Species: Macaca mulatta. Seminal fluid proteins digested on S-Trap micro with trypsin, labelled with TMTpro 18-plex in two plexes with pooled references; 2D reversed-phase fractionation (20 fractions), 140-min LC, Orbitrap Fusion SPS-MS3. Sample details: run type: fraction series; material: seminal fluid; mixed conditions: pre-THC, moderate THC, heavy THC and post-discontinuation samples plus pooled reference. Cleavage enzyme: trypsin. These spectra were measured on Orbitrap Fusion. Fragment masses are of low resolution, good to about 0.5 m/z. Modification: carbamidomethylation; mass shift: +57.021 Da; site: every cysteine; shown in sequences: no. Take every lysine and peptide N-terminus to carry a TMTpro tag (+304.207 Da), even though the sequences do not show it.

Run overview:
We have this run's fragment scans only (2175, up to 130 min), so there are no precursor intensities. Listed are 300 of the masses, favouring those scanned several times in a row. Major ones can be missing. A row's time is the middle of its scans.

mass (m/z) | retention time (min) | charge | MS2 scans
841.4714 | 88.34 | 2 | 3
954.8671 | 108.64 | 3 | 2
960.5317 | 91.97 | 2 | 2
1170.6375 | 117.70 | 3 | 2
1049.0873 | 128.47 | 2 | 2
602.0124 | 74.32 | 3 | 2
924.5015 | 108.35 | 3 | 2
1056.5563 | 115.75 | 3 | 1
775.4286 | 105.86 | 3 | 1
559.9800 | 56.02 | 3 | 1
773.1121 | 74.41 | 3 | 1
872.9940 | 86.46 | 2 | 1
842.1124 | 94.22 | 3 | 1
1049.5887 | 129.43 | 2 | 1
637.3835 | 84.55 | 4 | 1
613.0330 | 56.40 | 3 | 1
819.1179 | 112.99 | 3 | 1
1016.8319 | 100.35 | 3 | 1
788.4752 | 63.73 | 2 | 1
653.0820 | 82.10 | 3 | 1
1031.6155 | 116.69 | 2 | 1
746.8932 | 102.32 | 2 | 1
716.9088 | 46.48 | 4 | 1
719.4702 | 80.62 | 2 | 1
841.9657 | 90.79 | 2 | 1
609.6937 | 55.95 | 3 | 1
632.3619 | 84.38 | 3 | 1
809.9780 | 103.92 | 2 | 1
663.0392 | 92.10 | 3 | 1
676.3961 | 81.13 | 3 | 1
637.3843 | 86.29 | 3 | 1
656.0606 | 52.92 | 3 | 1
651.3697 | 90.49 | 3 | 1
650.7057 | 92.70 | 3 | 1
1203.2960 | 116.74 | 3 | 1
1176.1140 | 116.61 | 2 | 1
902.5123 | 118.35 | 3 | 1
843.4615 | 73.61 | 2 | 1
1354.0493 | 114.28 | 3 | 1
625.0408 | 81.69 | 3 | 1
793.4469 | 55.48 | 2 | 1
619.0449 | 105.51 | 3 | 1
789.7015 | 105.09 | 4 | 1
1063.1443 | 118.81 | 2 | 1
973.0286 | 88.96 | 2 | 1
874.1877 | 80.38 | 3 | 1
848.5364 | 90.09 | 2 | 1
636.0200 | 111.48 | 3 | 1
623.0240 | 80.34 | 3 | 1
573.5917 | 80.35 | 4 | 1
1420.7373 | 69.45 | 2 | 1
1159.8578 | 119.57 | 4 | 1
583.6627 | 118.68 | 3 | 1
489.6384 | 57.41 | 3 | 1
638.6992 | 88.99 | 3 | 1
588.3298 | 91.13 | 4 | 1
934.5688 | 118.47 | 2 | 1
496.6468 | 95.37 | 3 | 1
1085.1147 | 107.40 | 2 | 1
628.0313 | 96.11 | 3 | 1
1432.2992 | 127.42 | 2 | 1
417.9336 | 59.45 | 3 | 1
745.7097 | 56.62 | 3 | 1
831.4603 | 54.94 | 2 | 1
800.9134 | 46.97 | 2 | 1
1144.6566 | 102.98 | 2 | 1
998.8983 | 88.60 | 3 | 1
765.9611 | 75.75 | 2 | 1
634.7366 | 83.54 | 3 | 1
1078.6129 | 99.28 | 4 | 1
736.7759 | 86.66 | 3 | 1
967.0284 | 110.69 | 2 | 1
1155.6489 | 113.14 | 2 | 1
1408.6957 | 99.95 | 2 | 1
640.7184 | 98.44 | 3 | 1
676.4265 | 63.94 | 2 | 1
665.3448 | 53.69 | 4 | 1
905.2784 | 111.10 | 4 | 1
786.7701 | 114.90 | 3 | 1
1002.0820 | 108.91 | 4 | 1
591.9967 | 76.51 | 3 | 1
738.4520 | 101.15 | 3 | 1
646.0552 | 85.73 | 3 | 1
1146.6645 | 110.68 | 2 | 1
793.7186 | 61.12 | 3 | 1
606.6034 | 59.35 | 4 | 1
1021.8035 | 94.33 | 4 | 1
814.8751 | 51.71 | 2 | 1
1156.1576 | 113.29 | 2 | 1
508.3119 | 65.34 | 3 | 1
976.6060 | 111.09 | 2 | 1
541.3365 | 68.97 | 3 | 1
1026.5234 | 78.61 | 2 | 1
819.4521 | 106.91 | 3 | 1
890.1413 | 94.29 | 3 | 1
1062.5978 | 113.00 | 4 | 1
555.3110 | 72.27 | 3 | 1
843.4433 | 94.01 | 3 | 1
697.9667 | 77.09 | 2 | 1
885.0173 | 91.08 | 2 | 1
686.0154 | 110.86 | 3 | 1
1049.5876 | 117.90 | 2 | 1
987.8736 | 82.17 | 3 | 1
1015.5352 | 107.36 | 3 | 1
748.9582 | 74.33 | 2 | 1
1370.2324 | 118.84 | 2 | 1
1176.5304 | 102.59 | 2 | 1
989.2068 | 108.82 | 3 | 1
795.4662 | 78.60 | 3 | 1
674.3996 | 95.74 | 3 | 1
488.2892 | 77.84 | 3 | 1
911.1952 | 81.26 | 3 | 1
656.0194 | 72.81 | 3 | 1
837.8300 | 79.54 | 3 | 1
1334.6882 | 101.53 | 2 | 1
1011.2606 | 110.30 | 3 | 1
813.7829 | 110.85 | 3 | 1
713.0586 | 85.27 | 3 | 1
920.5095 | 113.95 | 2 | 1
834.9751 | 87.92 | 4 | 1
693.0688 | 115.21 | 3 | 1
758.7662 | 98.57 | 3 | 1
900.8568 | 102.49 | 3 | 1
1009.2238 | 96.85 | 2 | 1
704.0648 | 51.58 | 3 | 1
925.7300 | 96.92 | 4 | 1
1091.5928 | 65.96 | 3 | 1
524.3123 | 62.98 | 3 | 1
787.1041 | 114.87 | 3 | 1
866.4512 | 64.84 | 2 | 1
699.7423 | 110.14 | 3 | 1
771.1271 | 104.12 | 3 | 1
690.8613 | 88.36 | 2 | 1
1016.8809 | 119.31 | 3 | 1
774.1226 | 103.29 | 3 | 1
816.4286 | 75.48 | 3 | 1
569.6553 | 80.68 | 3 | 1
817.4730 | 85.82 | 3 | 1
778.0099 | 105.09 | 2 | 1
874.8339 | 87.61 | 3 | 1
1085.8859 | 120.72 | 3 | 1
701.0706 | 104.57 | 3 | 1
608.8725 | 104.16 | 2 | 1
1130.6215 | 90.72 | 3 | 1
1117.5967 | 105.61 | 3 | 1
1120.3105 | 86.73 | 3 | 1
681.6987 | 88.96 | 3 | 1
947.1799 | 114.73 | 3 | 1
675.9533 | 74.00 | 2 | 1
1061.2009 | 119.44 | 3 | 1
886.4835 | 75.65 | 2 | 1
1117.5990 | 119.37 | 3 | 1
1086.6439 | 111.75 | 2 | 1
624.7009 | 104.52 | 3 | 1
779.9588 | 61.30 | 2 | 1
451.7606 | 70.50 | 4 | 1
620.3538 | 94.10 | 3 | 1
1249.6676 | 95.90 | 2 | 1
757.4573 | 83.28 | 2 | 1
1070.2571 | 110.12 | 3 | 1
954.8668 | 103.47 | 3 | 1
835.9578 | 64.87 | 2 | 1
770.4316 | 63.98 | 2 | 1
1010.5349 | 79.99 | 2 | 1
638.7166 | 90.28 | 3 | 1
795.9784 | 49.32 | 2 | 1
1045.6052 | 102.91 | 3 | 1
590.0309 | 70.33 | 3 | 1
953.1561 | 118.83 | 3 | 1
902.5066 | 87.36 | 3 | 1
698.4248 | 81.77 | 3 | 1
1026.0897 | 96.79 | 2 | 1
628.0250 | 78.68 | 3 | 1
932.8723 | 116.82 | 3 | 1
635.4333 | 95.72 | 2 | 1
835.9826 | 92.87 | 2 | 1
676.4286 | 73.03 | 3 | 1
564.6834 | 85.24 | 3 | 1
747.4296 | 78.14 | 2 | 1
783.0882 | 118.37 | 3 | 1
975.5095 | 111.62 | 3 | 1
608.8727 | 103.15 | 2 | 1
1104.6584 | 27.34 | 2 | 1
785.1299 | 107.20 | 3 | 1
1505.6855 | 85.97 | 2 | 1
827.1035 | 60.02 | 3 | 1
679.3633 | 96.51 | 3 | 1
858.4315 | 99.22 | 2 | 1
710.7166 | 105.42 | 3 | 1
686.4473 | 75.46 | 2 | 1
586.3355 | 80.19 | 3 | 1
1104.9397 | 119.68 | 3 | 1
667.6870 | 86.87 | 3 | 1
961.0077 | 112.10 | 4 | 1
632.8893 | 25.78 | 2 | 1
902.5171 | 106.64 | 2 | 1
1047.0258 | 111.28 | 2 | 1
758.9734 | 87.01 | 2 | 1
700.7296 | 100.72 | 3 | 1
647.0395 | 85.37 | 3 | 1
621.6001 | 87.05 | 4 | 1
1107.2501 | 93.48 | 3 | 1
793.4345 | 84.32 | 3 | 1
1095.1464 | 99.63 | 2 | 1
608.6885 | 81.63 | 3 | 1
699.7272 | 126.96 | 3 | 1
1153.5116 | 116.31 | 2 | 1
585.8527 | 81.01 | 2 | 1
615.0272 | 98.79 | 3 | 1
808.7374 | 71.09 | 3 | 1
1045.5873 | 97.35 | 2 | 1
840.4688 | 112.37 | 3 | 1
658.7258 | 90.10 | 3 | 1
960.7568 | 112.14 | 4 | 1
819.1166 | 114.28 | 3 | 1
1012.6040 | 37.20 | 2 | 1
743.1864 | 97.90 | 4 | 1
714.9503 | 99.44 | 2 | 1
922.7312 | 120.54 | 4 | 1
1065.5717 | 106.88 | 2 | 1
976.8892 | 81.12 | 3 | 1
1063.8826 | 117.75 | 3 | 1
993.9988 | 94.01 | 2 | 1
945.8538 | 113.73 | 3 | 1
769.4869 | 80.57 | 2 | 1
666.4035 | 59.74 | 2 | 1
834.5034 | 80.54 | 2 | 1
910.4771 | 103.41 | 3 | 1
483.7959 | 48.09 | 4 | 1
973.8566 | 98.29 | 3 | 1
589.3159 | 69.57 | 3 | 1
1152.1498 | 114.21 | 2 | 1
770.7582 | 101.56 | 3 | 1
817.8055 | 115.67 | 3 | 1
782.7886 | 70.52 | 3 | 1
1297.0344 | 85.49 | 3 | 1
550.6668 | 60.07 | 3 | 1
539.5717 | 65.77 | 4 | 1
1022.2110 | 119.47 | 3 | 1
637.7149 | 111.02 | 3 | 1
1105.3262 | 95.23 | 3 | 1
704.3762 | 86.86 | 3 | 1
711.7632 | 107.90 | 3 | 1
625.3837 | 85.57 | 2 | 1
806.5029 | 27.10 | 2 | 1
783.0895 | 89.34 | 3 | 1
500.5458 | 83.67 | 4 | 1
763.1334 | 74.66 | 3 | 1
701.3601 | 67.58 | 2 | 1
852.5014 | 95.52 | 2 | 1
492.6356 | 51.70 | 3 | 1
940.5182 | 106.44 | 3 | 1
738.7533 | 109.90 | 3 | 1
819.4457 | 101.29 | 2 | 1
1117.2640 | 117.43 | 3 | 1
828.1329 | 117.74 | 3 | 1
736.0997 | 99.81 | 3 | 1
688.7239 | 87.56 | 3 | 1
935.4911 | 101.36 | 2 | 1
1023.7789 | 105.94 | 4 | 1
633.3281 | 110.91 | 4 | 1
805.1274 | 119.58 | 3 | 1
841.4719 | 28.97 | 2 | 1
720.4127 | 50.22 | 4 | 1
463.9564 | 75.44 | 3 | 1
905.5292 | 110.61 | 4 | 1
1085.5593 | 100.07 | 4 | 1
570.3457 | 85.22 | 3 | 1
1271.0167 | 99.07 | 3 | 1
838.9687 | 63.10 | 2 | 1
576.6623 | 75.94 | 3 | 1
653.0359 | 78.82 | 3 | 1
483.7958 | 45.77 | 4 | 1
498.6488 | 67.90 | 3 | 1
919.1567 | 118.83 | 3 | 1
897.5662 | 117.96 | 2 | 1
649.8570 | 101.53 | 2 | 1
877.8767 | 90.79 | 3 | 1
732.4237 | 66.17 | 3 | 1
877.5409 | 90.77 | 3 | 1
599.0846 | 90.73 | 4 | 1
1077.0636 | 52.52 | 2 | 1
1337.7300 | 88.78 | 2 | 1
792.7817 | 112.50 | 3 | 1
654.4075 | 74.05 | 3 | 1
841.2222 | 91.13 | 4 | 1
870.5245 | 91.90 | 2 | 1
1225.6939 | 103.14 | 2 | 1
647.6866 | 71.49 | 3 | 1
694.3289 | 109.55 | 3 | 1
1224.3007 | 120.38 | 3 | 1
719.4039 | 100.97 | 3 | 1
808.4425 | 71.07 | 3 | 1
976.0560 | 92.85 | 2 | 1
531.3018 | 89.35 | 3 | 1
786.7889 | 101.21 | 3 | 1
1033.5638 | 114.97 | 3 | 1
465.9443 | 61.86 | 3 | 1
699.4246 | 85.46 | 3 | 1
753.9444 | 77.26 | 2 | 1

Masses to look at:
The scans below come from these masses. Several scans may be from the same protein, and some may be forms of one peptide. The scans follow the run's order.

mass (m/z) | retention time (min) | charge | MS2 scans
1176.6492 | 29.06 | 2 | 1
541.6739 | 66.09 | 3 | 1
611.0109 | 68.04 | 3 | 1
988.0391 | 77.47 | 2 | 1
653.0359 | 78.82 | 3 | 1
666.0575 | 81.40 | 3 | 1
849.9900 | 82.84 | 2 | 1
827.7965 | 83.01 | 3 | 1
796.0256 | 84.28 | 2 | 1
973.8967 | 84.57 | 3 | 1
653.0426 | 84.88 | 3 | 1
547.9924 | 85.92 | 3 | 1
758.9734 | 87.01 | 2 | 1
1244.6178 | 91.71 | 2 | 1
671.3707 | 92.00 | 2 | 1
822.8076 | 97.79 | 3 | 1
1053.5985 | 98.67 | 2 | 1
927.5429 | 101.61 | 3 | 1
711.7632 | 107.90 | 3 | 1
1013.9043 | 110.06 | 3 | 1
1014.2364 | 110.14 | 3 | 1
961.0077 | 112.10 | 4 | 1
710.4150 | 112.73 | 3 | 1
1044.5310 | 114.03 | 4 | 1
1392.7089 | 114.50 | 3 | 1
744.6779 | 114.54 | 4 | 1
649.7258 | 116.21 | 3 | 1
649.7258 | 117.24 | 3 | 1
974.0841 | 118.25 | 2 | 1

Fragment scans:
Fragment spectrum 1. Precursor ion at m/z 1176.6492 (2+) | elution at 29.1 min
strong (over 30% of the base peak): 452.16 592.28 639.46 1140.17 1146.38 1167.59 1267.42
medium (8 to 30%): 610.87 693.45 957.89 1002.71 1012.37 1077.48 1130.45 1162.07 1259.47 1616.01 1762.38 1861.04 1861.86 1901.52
Sequence: unknown

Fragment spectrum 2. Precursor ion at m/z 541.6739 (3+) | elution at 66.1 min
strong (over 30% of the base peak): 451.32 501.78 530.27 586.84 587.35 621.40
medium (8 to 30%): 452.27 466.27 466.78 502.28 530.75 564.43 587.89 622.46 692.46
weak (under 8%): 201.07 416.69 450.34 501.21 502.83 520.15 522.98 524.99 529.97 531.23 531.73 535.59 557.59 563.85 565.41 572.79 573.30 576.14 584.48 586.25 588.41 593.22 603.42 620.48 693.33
Sequence: AQSQLVAGIK (confidence 0.90)
From: Cystatin E/M (CST6, A0A5F8AIP9)
Annotation:
586.84: b9^2+
451.32: y1
501.78: b7^2+
530.27: b8^2+
621.40: y3
466.27: b6^2+
564.43: y2
452.27: y1 iso1
622.46: y3 iso1
692.46: y4
603.42: y3-H2O
565.41: y2 iso1
693.33: y4 iso1
573.30: b3-H2O

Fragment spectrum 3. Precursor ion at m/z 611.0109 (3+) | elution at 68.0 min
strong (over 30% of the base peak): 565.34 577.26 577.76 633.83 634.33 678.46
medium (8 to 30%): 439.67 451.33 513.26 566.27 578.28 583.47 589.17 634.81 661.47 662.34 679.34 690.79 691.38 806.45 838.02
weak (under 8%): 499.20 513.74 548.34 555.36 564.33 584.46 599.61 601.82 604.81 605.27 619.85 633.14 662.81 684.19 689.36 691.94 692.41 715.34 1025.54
Sequence: HICYFQINK (confidence 0.99)
From: Dipeptidyl peptidase 4 (DPP4, F6VRB0)
Annotation:
577.26: b6^2+
565.34: y2
633.83: b7^2+
678.46: y3
690.79: b8^2+
451.33: y1
513.26: b5^2+
679.34: y3 iso1
566.27: y2 iso1
439.67: b4^2+
661.47: y3-NH3
806.45: y4
548.34: y2-NH3
605.27: precursor-H2O^3+
1025.54: b5
715.34: b3
555.36: b2

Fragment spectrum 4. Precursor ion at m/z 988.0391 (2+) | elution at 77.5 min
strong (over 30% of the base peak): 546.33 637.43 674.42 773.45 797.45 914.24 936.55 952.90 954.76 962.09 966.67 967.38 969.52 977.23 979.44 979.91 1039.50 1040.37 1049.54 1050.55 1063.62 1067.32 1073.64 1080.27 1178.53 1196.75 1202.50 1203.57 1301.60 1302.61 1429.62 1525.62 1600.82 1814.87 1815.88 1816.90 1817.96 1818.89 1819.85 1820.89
Sequence: AGLQVYNQCWK (confidence 0.99)
From: CD59 glycoprotein (C14H11orf91, A0A5F8AJX4)
Annotation:
1202.50: y6
773.45: b5
1039.50: y5
1203.57: y6 iso1
674.42: b4
936.55: b6
797.45: y3
1040.37: y5 iso1
637.43: y2
1178.53: b8
1050.55: b7
546.33: b3
1301.60: y7
1429.62: y8

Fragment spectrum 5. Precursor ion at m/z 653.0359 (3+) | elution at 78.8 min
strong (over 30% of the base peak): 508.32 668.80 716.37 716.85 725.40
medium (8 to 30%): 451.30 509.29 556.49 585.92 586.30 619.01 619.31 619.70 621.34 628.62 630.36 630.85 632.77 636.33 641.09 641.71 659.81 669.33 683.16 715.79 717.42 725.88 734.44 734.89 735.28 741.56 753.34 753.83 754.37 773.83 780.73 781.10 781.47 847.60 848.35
Sequence: ETCDVVINTLGK (confidence 0.90)
From: Polymeric immunoglobulin receptor (PIGR, F6WY82)
Annotation:
716.37: b10-H2O^2+
508.32: y2
725.40: b10^2+
668.80: b9^2+
451.30: y1
509.29: y2 iso1
621.34: y3

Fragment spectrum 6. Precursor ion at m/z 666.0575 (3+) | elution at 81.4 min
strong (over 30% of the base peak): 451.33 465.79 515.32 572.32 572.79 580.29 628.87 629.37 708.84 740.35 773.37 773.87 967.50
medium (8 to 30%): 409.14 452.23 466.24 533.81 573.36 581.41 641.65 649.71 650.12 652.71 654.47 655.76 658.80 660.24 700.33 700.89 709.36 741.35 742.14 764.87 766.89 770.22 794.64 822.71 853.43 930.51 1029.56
Sequence: HLYVLVNLCEK (confidence 0.99)
From: Legumain (LGMN, G7MZ11)
Annotation:
628.87: b8^2+
580.29: y2
740.35: y3
572.32: b7^2+
451.33: y1
515.32: b6^2+
773.37: b10^2+
967.50: y5
708.84: b9^2+
465.79: b5^2+
409.14: b4^2+
853.43: y4
741.35: y3 iso1
660.24: precursor-H2O^3+
1029.56: b6
452.23: y1 iso1
930.51: b5
581.41: y2 iso1
533.81: y6^2+

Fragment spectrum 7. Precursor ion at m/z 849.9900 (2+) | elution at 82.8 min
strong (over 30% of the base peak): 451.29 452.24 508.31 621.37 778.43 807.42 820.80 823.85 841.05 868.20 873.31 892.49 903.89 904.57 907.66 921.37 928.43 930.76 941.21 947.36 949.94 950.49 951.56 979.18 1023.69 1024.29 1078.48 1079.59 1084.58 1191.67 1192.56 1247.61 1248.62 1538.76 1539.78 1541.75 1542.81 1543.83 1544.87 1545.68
Sequence: FYYNSVIGK (confidence 0.99)
From: Tissue factor pathway inhibitor (TFPI, Q28864)
Annotation:
508.31: y2
621.37: y3
1191.67: b7
1248.62: b8
892.49: b4
1078.48: b6
1192.56: b7 iso1
841.05: precursor-H2O^2+
807.42: y5
1247.61: y8
1084.58: y7
921.37: y6
451.29: y1
778.43: b3

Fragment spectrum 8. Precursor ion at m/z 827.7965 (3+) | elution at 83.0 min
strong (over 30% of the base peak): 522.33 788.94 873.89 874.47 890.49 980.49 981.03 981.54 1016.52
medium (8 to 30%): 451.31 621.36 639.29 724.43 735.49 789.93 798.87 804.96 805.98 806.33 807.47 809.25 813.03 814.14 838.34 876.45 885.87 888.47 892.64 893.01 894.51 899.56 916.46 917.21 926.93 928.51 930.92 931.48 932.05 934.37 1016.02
Sequence: GSVTFHCALGLEVANVAK (confidence 0.99)
From: Polymeric immunoglobulin receptor (PIGR, F6WY82)
Annotation:
522.33: y2
980.49: b16^2+
788.94: b12^2+
873.89: b14^2+
1016.02: b17^2+
451.31: y1
735.49: y4
838.34: b13^2+
931.48: b15^2+
639.29: b9^2+
917.21: y14^2+
724.43: b11^2+
806.33: y5
621.36: y3

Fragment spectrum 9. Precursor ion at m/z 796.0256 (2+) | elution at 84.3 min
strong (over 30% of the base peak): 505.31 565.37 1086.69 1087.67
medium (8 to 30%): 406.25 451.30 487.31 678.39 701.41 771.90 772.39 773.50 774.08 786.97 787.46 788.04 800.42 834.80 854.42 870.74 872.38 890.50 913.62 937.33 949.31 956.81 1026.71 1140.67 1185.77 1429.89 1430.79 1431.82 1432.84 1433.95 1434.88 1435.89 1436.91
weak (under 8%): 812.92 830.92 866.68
Sequence: TVPVVLLNK (confidence 0.99)
From: Dipeptidyl peptidase 4 (DPP4, F6VRB0)
Annotation:
1086.69: y7
505.31: b2
1087.67: y7 iso1
565.37: y2
678.39: y3
913.62: b6
406.25: b1
1185.77: y8
701.41: b4
1026.71: b7
451.30: y1
487.31: b2-H2O
890.50: y5
773.50: y4-H2O
1140.67: b8
800.42: b5
786.97: precursor-H2O^2+

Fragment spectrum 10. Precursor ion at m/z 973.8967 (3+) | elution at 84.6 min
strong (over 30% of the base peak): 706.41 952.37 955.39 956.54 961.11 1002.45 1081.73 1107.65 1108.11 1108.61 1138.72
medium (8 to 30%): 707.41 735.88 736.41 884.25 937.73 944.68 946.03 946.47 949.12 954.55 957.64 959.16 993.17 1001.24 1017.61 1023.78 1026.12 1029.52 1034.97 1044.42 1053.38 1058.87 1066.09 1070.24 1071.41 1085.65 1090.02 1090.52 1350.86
Sequence: AYTDCLSQNLVVIKPGTK (confidence 0.60)
From: Tumor necrosis factor receptor superfamily member 21 (TNFRSF21, G7MPI5), if the peptide is right
Annotation:
706.41: y4
1108.11: b14^2+
1138.72: y5
707.41: y4 iso1
735.88: b10^2+
1350.86: y7
946.47: y12^2+
937.73: y12-H2O^2+

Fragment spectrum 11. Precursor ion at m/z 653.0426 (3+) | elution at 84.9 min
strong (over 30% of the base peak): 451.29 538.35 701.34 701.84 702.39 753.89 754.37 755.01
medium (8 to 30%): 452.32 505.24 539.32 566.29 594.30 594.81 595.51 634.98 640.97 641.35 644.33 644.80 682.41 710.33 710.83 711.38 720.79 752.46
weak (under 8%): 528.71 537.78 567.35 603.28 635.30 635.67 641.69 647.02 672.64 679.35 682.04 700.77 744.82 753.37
Sequence: no confident match

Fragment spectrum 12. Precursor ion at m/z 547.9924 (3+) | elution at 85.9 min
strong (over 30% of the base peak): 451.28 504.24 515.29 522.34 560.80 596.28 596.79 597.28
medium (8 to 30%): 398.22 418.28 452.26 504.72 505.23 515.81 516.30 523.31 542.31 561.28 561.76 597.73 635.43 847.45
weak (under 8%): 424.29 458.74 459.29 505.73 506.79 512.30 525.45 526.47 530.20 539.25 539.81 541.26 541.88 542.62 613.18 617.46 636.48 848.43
Sequence: IPGFQCLAK (confidence 0.99)
From: Serine hydrolase RBBP9 (RBBP9, A0A1D5QWQ3)
Annotation:
596.28: b8^2+
522.34: y2
451.28: y1
515.29: b2
560.80: b7^2+
504.24: b6^2+
523.31: y2 iso1
418.28: b1
452.26: y1 iso1
635.43: y3
847.45: b5
542.31: precursor-H2O^3+
398.22: y4^2+
848.43: b5 iso1
617.46: y3-H2O
636.48: y3 iso1
424.29: b5^2+

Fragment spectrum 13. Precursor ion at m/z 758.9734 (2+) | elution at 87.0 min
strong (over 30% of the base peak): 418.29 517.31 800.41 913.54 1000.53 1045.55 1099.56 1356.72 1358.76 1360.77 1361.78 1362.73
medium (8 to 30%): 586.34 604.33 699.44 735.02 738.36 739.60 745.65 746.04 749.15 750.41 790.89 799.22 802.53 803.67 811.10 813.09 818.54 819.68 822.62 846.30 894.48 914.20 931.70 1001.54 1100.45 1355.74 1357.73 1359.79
Sequence: LVSLTLNPVTR (confidence 0.99)
From: Polymeric immunoglobulin receptor (PIGR, F6WY82)
Annotation:
1099.56: y10
1000.53: y9
517.31: b2
418.29: b1
1045.55: b7
913.54: y8
800.41: y7
604.33: b3
699.44: b4-H2O or y6
1001.54: y9 iso1
586.34: b3-H2O or y5
818.54: b5
931.70: b6
1100.45: y10 iso1

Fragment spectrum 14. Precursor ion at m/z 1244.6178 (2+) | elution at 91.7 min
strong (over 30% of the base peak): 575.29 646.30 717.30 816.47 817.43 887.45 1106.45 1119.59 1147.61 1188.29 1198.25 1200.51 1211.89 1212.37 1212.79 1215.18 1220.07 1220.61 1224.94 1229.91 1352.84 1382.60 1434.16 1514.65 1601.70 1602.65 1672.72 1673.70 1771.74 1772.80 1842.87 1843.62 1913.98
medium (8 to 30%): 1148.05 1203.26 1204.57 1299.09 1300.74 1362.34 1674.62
Sequence: AAQAAVASYNMGSNSLYYFR (confidence 0.90)
From: Cystatin E/M (CST6, A0A5F8AIP9)
Annotation:
816.47: b6
1673.70: y14 iso1
1672.72: y14
1601.70: y13
1602.65: y13 iso1
717.30: b5
646.30: b4
1772.80: y15 iso1
1842.87: y16
1771.74: y15
1913.98: y17
1514.65: y12
1382.60: b11
575.29: b3
1106.45: y9
817.43: b6 iso1
887.45: b7
1119.59: b9-H2O

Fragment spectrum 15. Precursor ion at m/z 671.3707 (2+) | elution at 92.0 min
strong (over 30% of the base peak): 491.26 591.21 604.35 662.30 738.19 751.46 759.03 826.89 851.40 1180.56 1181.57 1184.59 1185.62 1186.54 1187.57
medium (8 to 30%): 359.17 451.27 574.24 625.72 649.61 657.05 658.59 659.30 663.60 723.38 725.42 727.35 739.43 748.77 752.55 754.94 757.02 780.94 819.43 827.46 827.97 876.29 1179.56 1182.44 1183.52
Sequence: WLFPTSMR (confidence 0.90)
From: Lysosomal thioesterase PPT2 (PPT2, A0A1D5R5F5)
Annotation:
751.46: b3
851.40: y7
491.26: b1
738.19: y6
591.21: y5
662.30: precursor-H2O^2+
604.35: b2
723.38: a3
574.24: y5-NH3
752.55: b3 iso1

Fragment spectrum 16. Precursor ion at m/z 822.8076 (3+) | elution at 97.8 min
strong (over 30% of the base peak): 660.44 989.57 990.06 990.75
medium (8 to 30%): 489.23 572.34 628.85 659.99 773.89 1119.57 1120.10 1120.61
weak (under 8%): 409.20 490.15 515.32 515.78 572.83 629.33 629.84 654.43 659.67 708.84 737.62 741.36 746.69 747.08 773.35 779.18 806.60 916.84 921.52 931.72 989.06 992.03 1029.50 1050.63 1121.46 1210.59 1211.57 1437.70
Against scan 6, this peptide measures about 470.25 Da heavier. The peaks in common include scan 6's b4^2+, b6^2+, b7^2+, b8^2+ and b9^2+. Shifted by that mass: that scan's y1 to 921.52 (y5 here), y2 to 1050.63 (y6 here), y3 to 1210.59 (y7 here), y5 to 1437.70 (y9 here).
Sequence: HLYVLVNLCEKPYPL (confidence 0.99)
From: Legumain (LGMN, G7MZ11)
Annotation:
989.57: b11^2+
660.44: b11^3+
489.23: y4
1120.10: b13^2+
628.85: b8^2+
572.34: b7^2+
773.89: b10^2+
490.15: y4 iso1
1210.59: y7
921.52: y5
708.84: b9^2+
515.32: b6^2+
1211.57: y7 iso1
1050.63: y6
409.20: b4^2+
1437.70: y9

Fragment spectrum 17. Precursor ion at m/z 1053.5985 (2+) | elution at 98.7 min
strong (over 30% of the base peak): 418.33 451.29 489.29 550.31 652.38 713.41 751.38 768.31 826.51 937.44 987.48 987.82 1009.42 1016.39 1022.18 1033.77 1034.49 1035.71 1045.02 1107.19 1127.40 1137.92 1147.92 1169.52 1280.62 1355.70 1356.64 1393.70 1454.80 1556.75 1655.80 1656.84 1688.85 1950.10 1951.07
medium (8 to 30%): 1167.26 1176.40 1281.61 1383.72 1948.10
Sequence: LAYVWNNDIYVK (confidence 0.99)
From: Dipeptidyl peptidase 4 (DPP4, F6VRB0)
Annotation:
751.38: b4
1355.70: y8
1280.62: b8
1655.80: b11
451.29: y1
1556.75: b10
713.41: y3
1393.70: b9
652.38: b3
937.44: b5
826.51: y4
1454.80: y9
1169.52: y7
550.31: y2
1034.49: b6-NH3
1356.64: y8 iso1
1045.02: precursor-H2O^2+
489.29: b2
1688.85: y11
1656.84: b11 iso1
418.33: b1
1281.61: b8 iso1

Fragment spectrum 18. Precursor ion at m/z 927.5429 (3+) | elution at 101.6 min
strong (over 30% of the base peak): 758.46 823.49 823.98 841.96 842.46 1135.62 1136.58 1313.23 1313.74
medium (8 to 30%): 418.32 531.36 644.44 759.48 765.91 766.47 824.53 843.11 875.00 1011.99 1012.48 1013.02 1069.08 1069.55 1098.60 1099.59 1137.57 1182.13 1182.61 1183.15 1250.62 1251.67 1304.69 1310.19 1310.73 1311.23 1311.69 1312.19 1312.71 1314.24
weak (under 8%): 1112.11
Sequence: ILLNPQDKDGSFSVVITGLR (confidence 0.90)
From: Polymeric immunoglobulin receptor (PIGR, F6WY82)
Annotation:
1135.62: y11
823.49: b9^2+
1136.58: y11 iso1
841.96: y13^2+
758.46: b4
1098.60: b7
1011.99: y16^2+
1182.61: y19^2+
1099.59: b7 iso1
1250.62: y12
765.91: b8^2+
759.48: b4 iso1
644.44: b3
1251.67: y12 iso1
418.32: b1
1069.55: y17^2+
531.36: b2
1112.11: b15^2+

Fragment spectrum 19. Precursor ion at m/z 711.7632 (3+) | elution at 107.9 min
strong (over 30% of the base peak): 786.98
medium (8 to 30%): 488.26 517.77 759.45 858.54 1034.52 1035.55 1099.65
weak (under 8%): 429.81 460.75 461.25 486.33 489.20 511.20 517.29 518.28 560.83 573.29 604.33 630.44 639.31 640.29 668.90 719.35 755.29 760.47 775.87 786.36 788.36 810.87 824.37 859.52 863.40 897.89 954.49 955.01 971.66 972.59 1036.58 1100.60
Sequence: VLIEVLQPLIAEHQAR (confidence 0.99)
From: Tryptophan--tRNA ligase, cytoplasmic (WARS1, F6QVM3)
Annotation:
1034.52: y9
759.45: b4
1035.55: y9 iso1
517.77: y9^2+
858.54: b5
1099.65: b7
1100.60: b7 iso1
971.66: b6
517.29: b2
760.47: b4 iso1
511.20: y4
859.52: b5 iso1
630.44: b3
972.59: b6 iso1
824.37: y7

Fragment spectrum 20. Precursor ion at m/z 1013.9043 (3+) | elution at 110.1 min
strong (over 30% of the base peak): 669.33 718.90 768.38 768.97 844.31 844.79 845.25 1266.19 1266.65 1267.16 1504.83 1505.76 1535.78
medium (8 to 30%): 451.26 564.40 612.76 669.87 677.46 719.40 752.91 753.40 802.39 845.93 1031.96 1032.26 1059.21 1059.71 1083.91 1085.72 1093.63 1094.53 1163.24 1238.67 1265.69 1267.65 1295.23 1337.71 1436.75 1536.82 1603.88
Sequence: LRCDFEVLVVPWQNSSQLLK (confidence 0.90)
From: Cystatin E/M (CST6, A0A5F8AIP9)
Annotation:
1504.83: y10
718.90: b9^2+
1535.78: b10
768.38: b10^2+
669.33: b8^2+
1505.76: y10 iso1
752.91: y10^2+
1238.67: b18^2+
1536.82: b10 iso1
451.26: y1
1093.63: y7
1436.75: b9
564.40: y2
1603.88: y11
612.76: b7^2+
802.39: y11^2+
1337.71: b8
1295.23: b19^2+
677.46: y3
1094.53: y7 iso1

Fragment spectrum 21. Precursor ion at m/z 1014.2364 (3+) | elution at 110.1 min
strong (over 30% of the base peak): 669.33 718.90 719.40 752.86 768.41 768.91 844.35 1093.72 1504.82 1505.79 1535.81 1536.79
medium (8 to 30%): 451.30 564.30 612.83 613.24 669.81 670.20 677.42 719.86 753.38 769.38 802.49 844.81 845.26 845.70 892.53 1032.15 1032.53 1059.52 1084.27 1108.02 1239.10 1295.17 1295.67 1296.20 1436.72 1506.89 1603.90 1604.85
Sequence: LRCDFEVLVVPWQNSSQLLK isolated at M+1 (confidence 0.90)
From: Cystatin E/M (CST6, A0A5F8AIP9)
Annotation:
1504.82: y10
718.90: b9^2+
768.41: b10^2+
1505.79: y10 iso1
1535.81: b10
752.86: y10^2+
669.33: b8^2+
1536.79: b10 iso1
1093.72: y7
1436.72: b9
564.30: y2
612.83: b7^2+
1295.17: b19^2+
451.30: y1
1239.10: b18^2+
1603.90: y11
1604.85: y11 iso1
802.49: y11^2+
677.42: y3
892.53: y5

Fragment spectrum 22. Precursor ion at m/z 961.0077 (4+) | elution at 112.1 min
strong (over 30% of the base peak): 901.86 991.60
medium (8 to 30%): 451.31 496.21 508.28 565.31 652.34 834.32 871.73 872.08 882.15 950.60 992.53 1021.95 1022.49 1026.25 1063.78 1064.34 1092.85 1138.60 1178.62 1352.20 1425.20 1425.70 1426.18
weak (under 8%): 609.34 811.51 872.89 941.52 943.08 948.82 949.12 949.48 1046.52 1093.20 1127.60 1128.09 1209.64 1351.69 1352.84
Sequence: no confident match

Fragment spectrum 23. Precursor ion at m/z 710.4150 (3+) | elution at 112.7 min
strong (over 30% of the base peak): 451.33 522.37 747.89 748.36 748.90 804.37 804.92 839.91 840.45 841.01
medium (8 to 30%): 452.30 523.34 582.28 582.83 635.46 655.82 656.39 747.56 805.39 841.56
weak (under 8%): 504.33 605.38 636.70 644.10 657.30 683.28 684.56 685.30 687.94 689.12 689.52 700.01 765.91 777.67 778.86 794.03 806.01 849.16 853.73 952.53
Sequence: TAMNVNDLFLAIAK (confidence 0.60)
From: small monomeric GTPase (RAB5B, G7N7A8), if the peptide is right
Annotation:
839.91: b13^2+
804.37: b12^2+
451.33: y1
522.37: y2
747.89: b11^2+
655.82: b9^2+
635.46: y3
452.30: y1 iso1
523.34: y2 iso1
582.28: b8^2+
689.52: y4-NH3
504.33: y2-H2O

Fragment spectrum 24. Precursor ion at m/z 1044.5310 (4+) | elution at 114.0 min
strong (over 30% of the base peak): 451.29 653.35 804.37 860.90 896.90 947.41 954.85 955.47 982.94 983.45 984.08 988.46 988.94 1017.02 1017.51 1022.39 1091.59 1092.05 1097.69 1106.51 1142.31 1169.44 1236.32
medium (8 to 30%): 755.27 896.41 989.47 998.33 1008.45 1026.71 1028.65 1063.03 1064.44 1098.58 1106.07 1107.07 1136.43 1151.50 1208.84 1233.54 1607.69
Sequence: AFDFQGTCNYVLATTGCPGVNTQGLTPFTVTTK (confidence 0.90)
From: VWFD domain-containing protein (F7GIC0)
Annotation:
982.94: y16^2+
653.35: y3
1097.69: y7
1092.05: y18^2+
1017.02: b16-H2O^2+
1142.31: y19^2+
451.29: y1
1098.58: y7 iso1
1106.07: b17^2+
896.41: b5-NH3 or b13^2+
1607.69: b11
1063.03: y17^2+

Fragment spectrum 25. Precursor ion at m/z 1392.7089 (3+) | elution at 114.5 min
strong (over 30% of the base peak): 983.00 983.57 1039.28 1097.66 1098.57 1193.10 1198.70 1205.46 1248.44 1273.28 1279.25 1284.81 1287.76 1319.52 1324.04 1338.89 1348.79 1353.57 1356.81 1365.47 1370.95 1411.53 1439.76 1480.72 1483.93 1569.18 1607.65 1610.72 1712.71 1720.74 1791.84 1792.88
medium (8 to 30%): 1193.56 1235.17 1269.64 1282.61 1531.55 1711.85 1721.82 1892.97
Sequence: AFDFQGTCNYVLATTGCPGVNTQGLTPFTVTTK isolated at M+1 (confidence 0.85)
From: VWFD domain-containing protein (F7GIC0)
Annotation:
983.00: y16^2+
1791.84: b13
1097.66: y7
1720.74: b12
1098.57: y7 iso1
1284.81: y22^2+
1198.70: y8
1607.65: b11
1193.10: y20^2+
1792.88: b13 iso1
1712.71: y13 iso1
1892.97: b14
1721.82: b12 iso1
1711.85: y13

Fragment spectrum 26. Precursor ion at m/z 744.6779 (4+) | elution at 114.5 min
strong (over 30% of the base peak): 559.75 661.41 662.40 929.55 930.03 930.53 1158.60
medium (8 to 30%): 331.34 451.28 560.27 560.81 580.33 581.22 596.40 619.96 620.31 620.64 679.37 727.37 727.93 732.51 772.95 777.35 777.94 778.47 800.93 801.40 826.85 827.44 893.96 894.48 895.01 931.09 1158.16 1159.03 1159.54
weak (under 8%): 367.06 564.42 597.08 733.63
Sequence: KEDLVFIFWAPECAPLK (confidence 0.99)
From: Cofilin 1 (CFL1, A0A1D5RAM4)
Annotation:
661.41: y3
929.55: b10^2+
559.75: y7^2+
662.40: y3 iso1
1158.60: b14^2+
451.28: y1
894.48: b9^2+
800.93: b8^2+
679.37: y9-H2O^2+
331.34: y3^2+
732.51: y4
727.37: b7^2+
564.42: y2
367.06: y4^2+

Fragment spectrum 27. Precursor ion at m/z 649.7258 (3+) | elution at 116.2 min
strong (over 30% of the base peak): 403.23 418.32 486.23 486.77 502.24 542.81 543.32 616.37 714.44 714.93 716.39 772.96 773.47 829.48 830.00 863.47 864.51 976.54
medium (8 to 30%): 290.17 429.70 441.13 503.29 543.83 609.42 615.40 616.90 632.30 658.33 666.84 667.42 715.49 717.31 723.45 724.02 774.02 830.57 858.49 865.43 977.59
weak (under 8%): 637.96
Sequence: IPGTGQLIFTIVIDR (confidence 0.99)
From: Polymeric immunoglobulin receptor (PIGR, F6WY82)
Annotation:
542.81: b8^2+
714.44: b11-H2O^2+
863.47: y7
772.96: b12^2+
502.24: y4
486.23: b7^2+
616.37: b9^2+
830.00: b13^2+
403.23: y3
716.39: y6
864.51: y7 iso1
976.54: y8
418.32: b1
615.40: y5
666.84: b10^2+
723.45: b11^2+
858.49: b6
503.29: y4 iso1
429.70: b6^2+
717.31: y6 iso1
290.17: y2
609.42: y10^2+
637.96: y11^2+

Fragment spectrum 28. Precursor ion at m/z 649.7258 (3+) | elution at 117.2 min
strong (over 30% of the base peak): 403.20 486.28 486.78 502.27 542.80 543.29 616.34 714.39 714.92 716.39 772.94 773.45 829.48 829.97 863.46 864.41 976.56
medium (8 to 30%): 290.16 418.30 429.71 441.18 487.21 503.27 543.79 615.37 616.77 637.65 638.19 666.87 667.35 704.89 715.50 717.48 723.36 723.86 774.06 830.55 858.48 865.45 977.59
The same precursor as scan 27. Recurring here: that scan's y2, y3, y4, y5, y6, y7, y8 and y11^2+.
Sequence: IPGTGQLIFTIVIDR (confidence 0.99)
From: Polymeric immunoglobulin receptor (PIGR, F6WY82)
Annotation:
542.80: b8^2+
714.39: b11-H2O^2+
486.28: b7^2+
863.46: y7
772.94: b12^2+
502.27: y4
829.48: b13^2+
716.39: y6
616.34: b9^2+
403.20: y3
864.41: y7 iso1
976.56: y8
666.87: b10^2+
977.59: y8 iso1
418.30: b1
615.37: y5
638.19: y11^2+
503.27: y4 iso1
723.86: b11^2+
290.16: y2
717.48: y6 iso1
858.48: b6
429.71: b6^2+

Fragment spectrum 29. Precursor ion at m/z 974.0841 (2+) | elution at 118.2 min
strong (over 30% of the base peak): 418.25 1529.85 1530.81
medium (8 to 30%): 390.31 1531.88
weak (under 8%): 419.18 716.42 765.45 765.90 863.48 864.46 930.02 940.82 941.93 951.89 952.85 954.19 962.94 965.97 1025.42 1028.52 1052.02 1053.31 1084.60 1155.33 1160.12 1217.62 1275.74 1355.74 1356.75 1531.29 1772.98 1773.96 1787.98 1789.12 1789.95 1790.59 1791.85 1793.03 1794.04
The same neutral mass as scan 27, at another charge, but 2 min later. Recurring here: scan 27's b1, y6 and y7.
Sequence: IPGTGQLIFTIVIDR (confidence 0.90)
From: Polymeric immunoglobulin receptor (PIGR, F6WY82)
Annotation:
1530.81: y14 iso1
1529.85: y14
418.25: b1
390.31: a1
765.45: y14^2+
863.48: y7
419.18: b1 iso1
1772.98: b14
864.46: y7 iso1
1217.62: y10
716.42: y6
1084.60: b8

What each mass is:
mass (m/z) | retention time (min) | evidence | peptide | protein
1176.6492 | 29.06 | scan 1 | unassigned | -
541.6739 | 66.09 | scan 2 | AQSQLVAGIK | CST6
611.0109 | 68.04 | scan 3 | HICYFQINK | DPP4
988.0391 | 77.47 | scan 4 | AGLQVYNQCWK | C14H11orf91
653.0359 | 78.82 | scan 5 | ETCDVVINTLGK | PIGR
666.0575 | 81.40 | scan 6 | HLYVLVNLCEK | LGMN
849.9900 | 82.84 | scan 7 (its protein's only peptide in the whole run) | FYYNSVIGK | TFPI (rests on one peptide)
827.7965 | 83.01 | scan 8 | GSVTFHCALGLEVANVAK | PIGR
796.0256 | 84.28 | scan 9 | TVPVVLLNK | DPP4
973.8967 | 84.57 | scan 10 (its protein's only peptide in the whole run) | AYTDCLSQNLVVIKPGTK (uncertain) | TNFRSF21, if the peptide is right (rests on one peptide)
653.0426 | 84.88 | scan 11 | unassigned | -
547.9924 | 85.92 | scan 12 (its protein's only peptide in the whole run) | IPGFQCLAK | RBBP9 (rests on one peptide)
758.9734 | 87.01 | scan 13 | LVSLTLNPVTR | PIGR
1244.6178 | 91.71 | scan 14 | AAQAAVASYNMGSNSLYYFR | CST6
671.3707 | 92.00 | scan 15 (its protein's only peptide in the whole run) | WLFPTSMR | PPT2 (rests on one peptide)
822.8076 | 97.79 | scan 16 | HLYVLVNLCEKPYPL | LGMN
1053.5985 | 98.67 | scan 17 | LAYVWNNDIYVK | DPP4
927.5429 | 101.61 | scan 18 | ILLNPQDKDGSFSVVITGLR | PIGR
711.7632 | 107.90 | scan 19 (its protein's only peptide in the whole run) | VLIEVLQPLIAEHQAR | WARS1 (rests on one peptide)
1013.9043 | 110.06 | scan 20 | LRCDFEVLVVPWQNSSQLLK | CST6
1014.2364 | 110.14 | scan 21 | LRCDFEVLVVPWQNSSQLLK isolated at M+1 | CST6
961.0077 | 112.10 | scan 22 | unassigned | -
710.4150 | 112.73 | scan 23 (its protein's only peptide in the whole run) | TAMNVNDLFLAIAK (uncertain) | RAB5B, if the peptide is right (rests on one peptide)
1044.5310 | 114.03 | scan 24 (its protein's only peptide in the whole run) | AFDFQGTCNYVLATTGCPGVNTQGLTPFTVTTK | VWFD domain-containing protein (F7GIC0) (rests on one peptide)
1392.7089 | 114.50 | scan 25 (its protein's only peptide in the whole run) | AFDFQGTCNYVLATTGCPGVNTQGLTPFTVTTK isolated at M+1 | VWFD domain-containing protein (F7GIC0) (rests on one peptide)
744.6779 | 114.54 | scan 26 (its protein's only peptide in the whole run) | KEDLVFIFWAPECAPLK | CFL1 (rests on one peptide)
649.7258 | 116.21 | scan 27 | IPGTGQLIFTIVIDR | PIGR
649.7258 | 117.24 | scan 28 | IPGTGQLIFTIVIDR | PIGR
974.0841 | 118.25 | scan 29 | IPGTGQLIFTIVIDR | PIGR

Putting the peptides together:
- Scans 2, 14, 20 and 21: 3 peptides of Cystatin E/M (CST6, A0A5F8AIP9). These scans cover residues 59-78, 85-94 and 132-151 of its 157 residues.
- Scans 3, 9 and 17: 3 peptides of Dipeptidyl peptidase 4 (DPP4, F6VRB0). These scans cover residues 22-30, 164-175 and 383-391 of its 766 residues.
- Scans 5, 8, 13, 18, 27, 28 and 29: 5 peptides of Polymeric immunoglobulin receptor (PIGR, F6WY82). These scans cover residues 195-209, 251-268, 277-288, 297-316 and 526-536 of its 764 residues.
- Scans 6 and 16: 2 peptides of Legumain (LGMN, G7MZ11). These scans cover residues 404-418 of its 433 residues.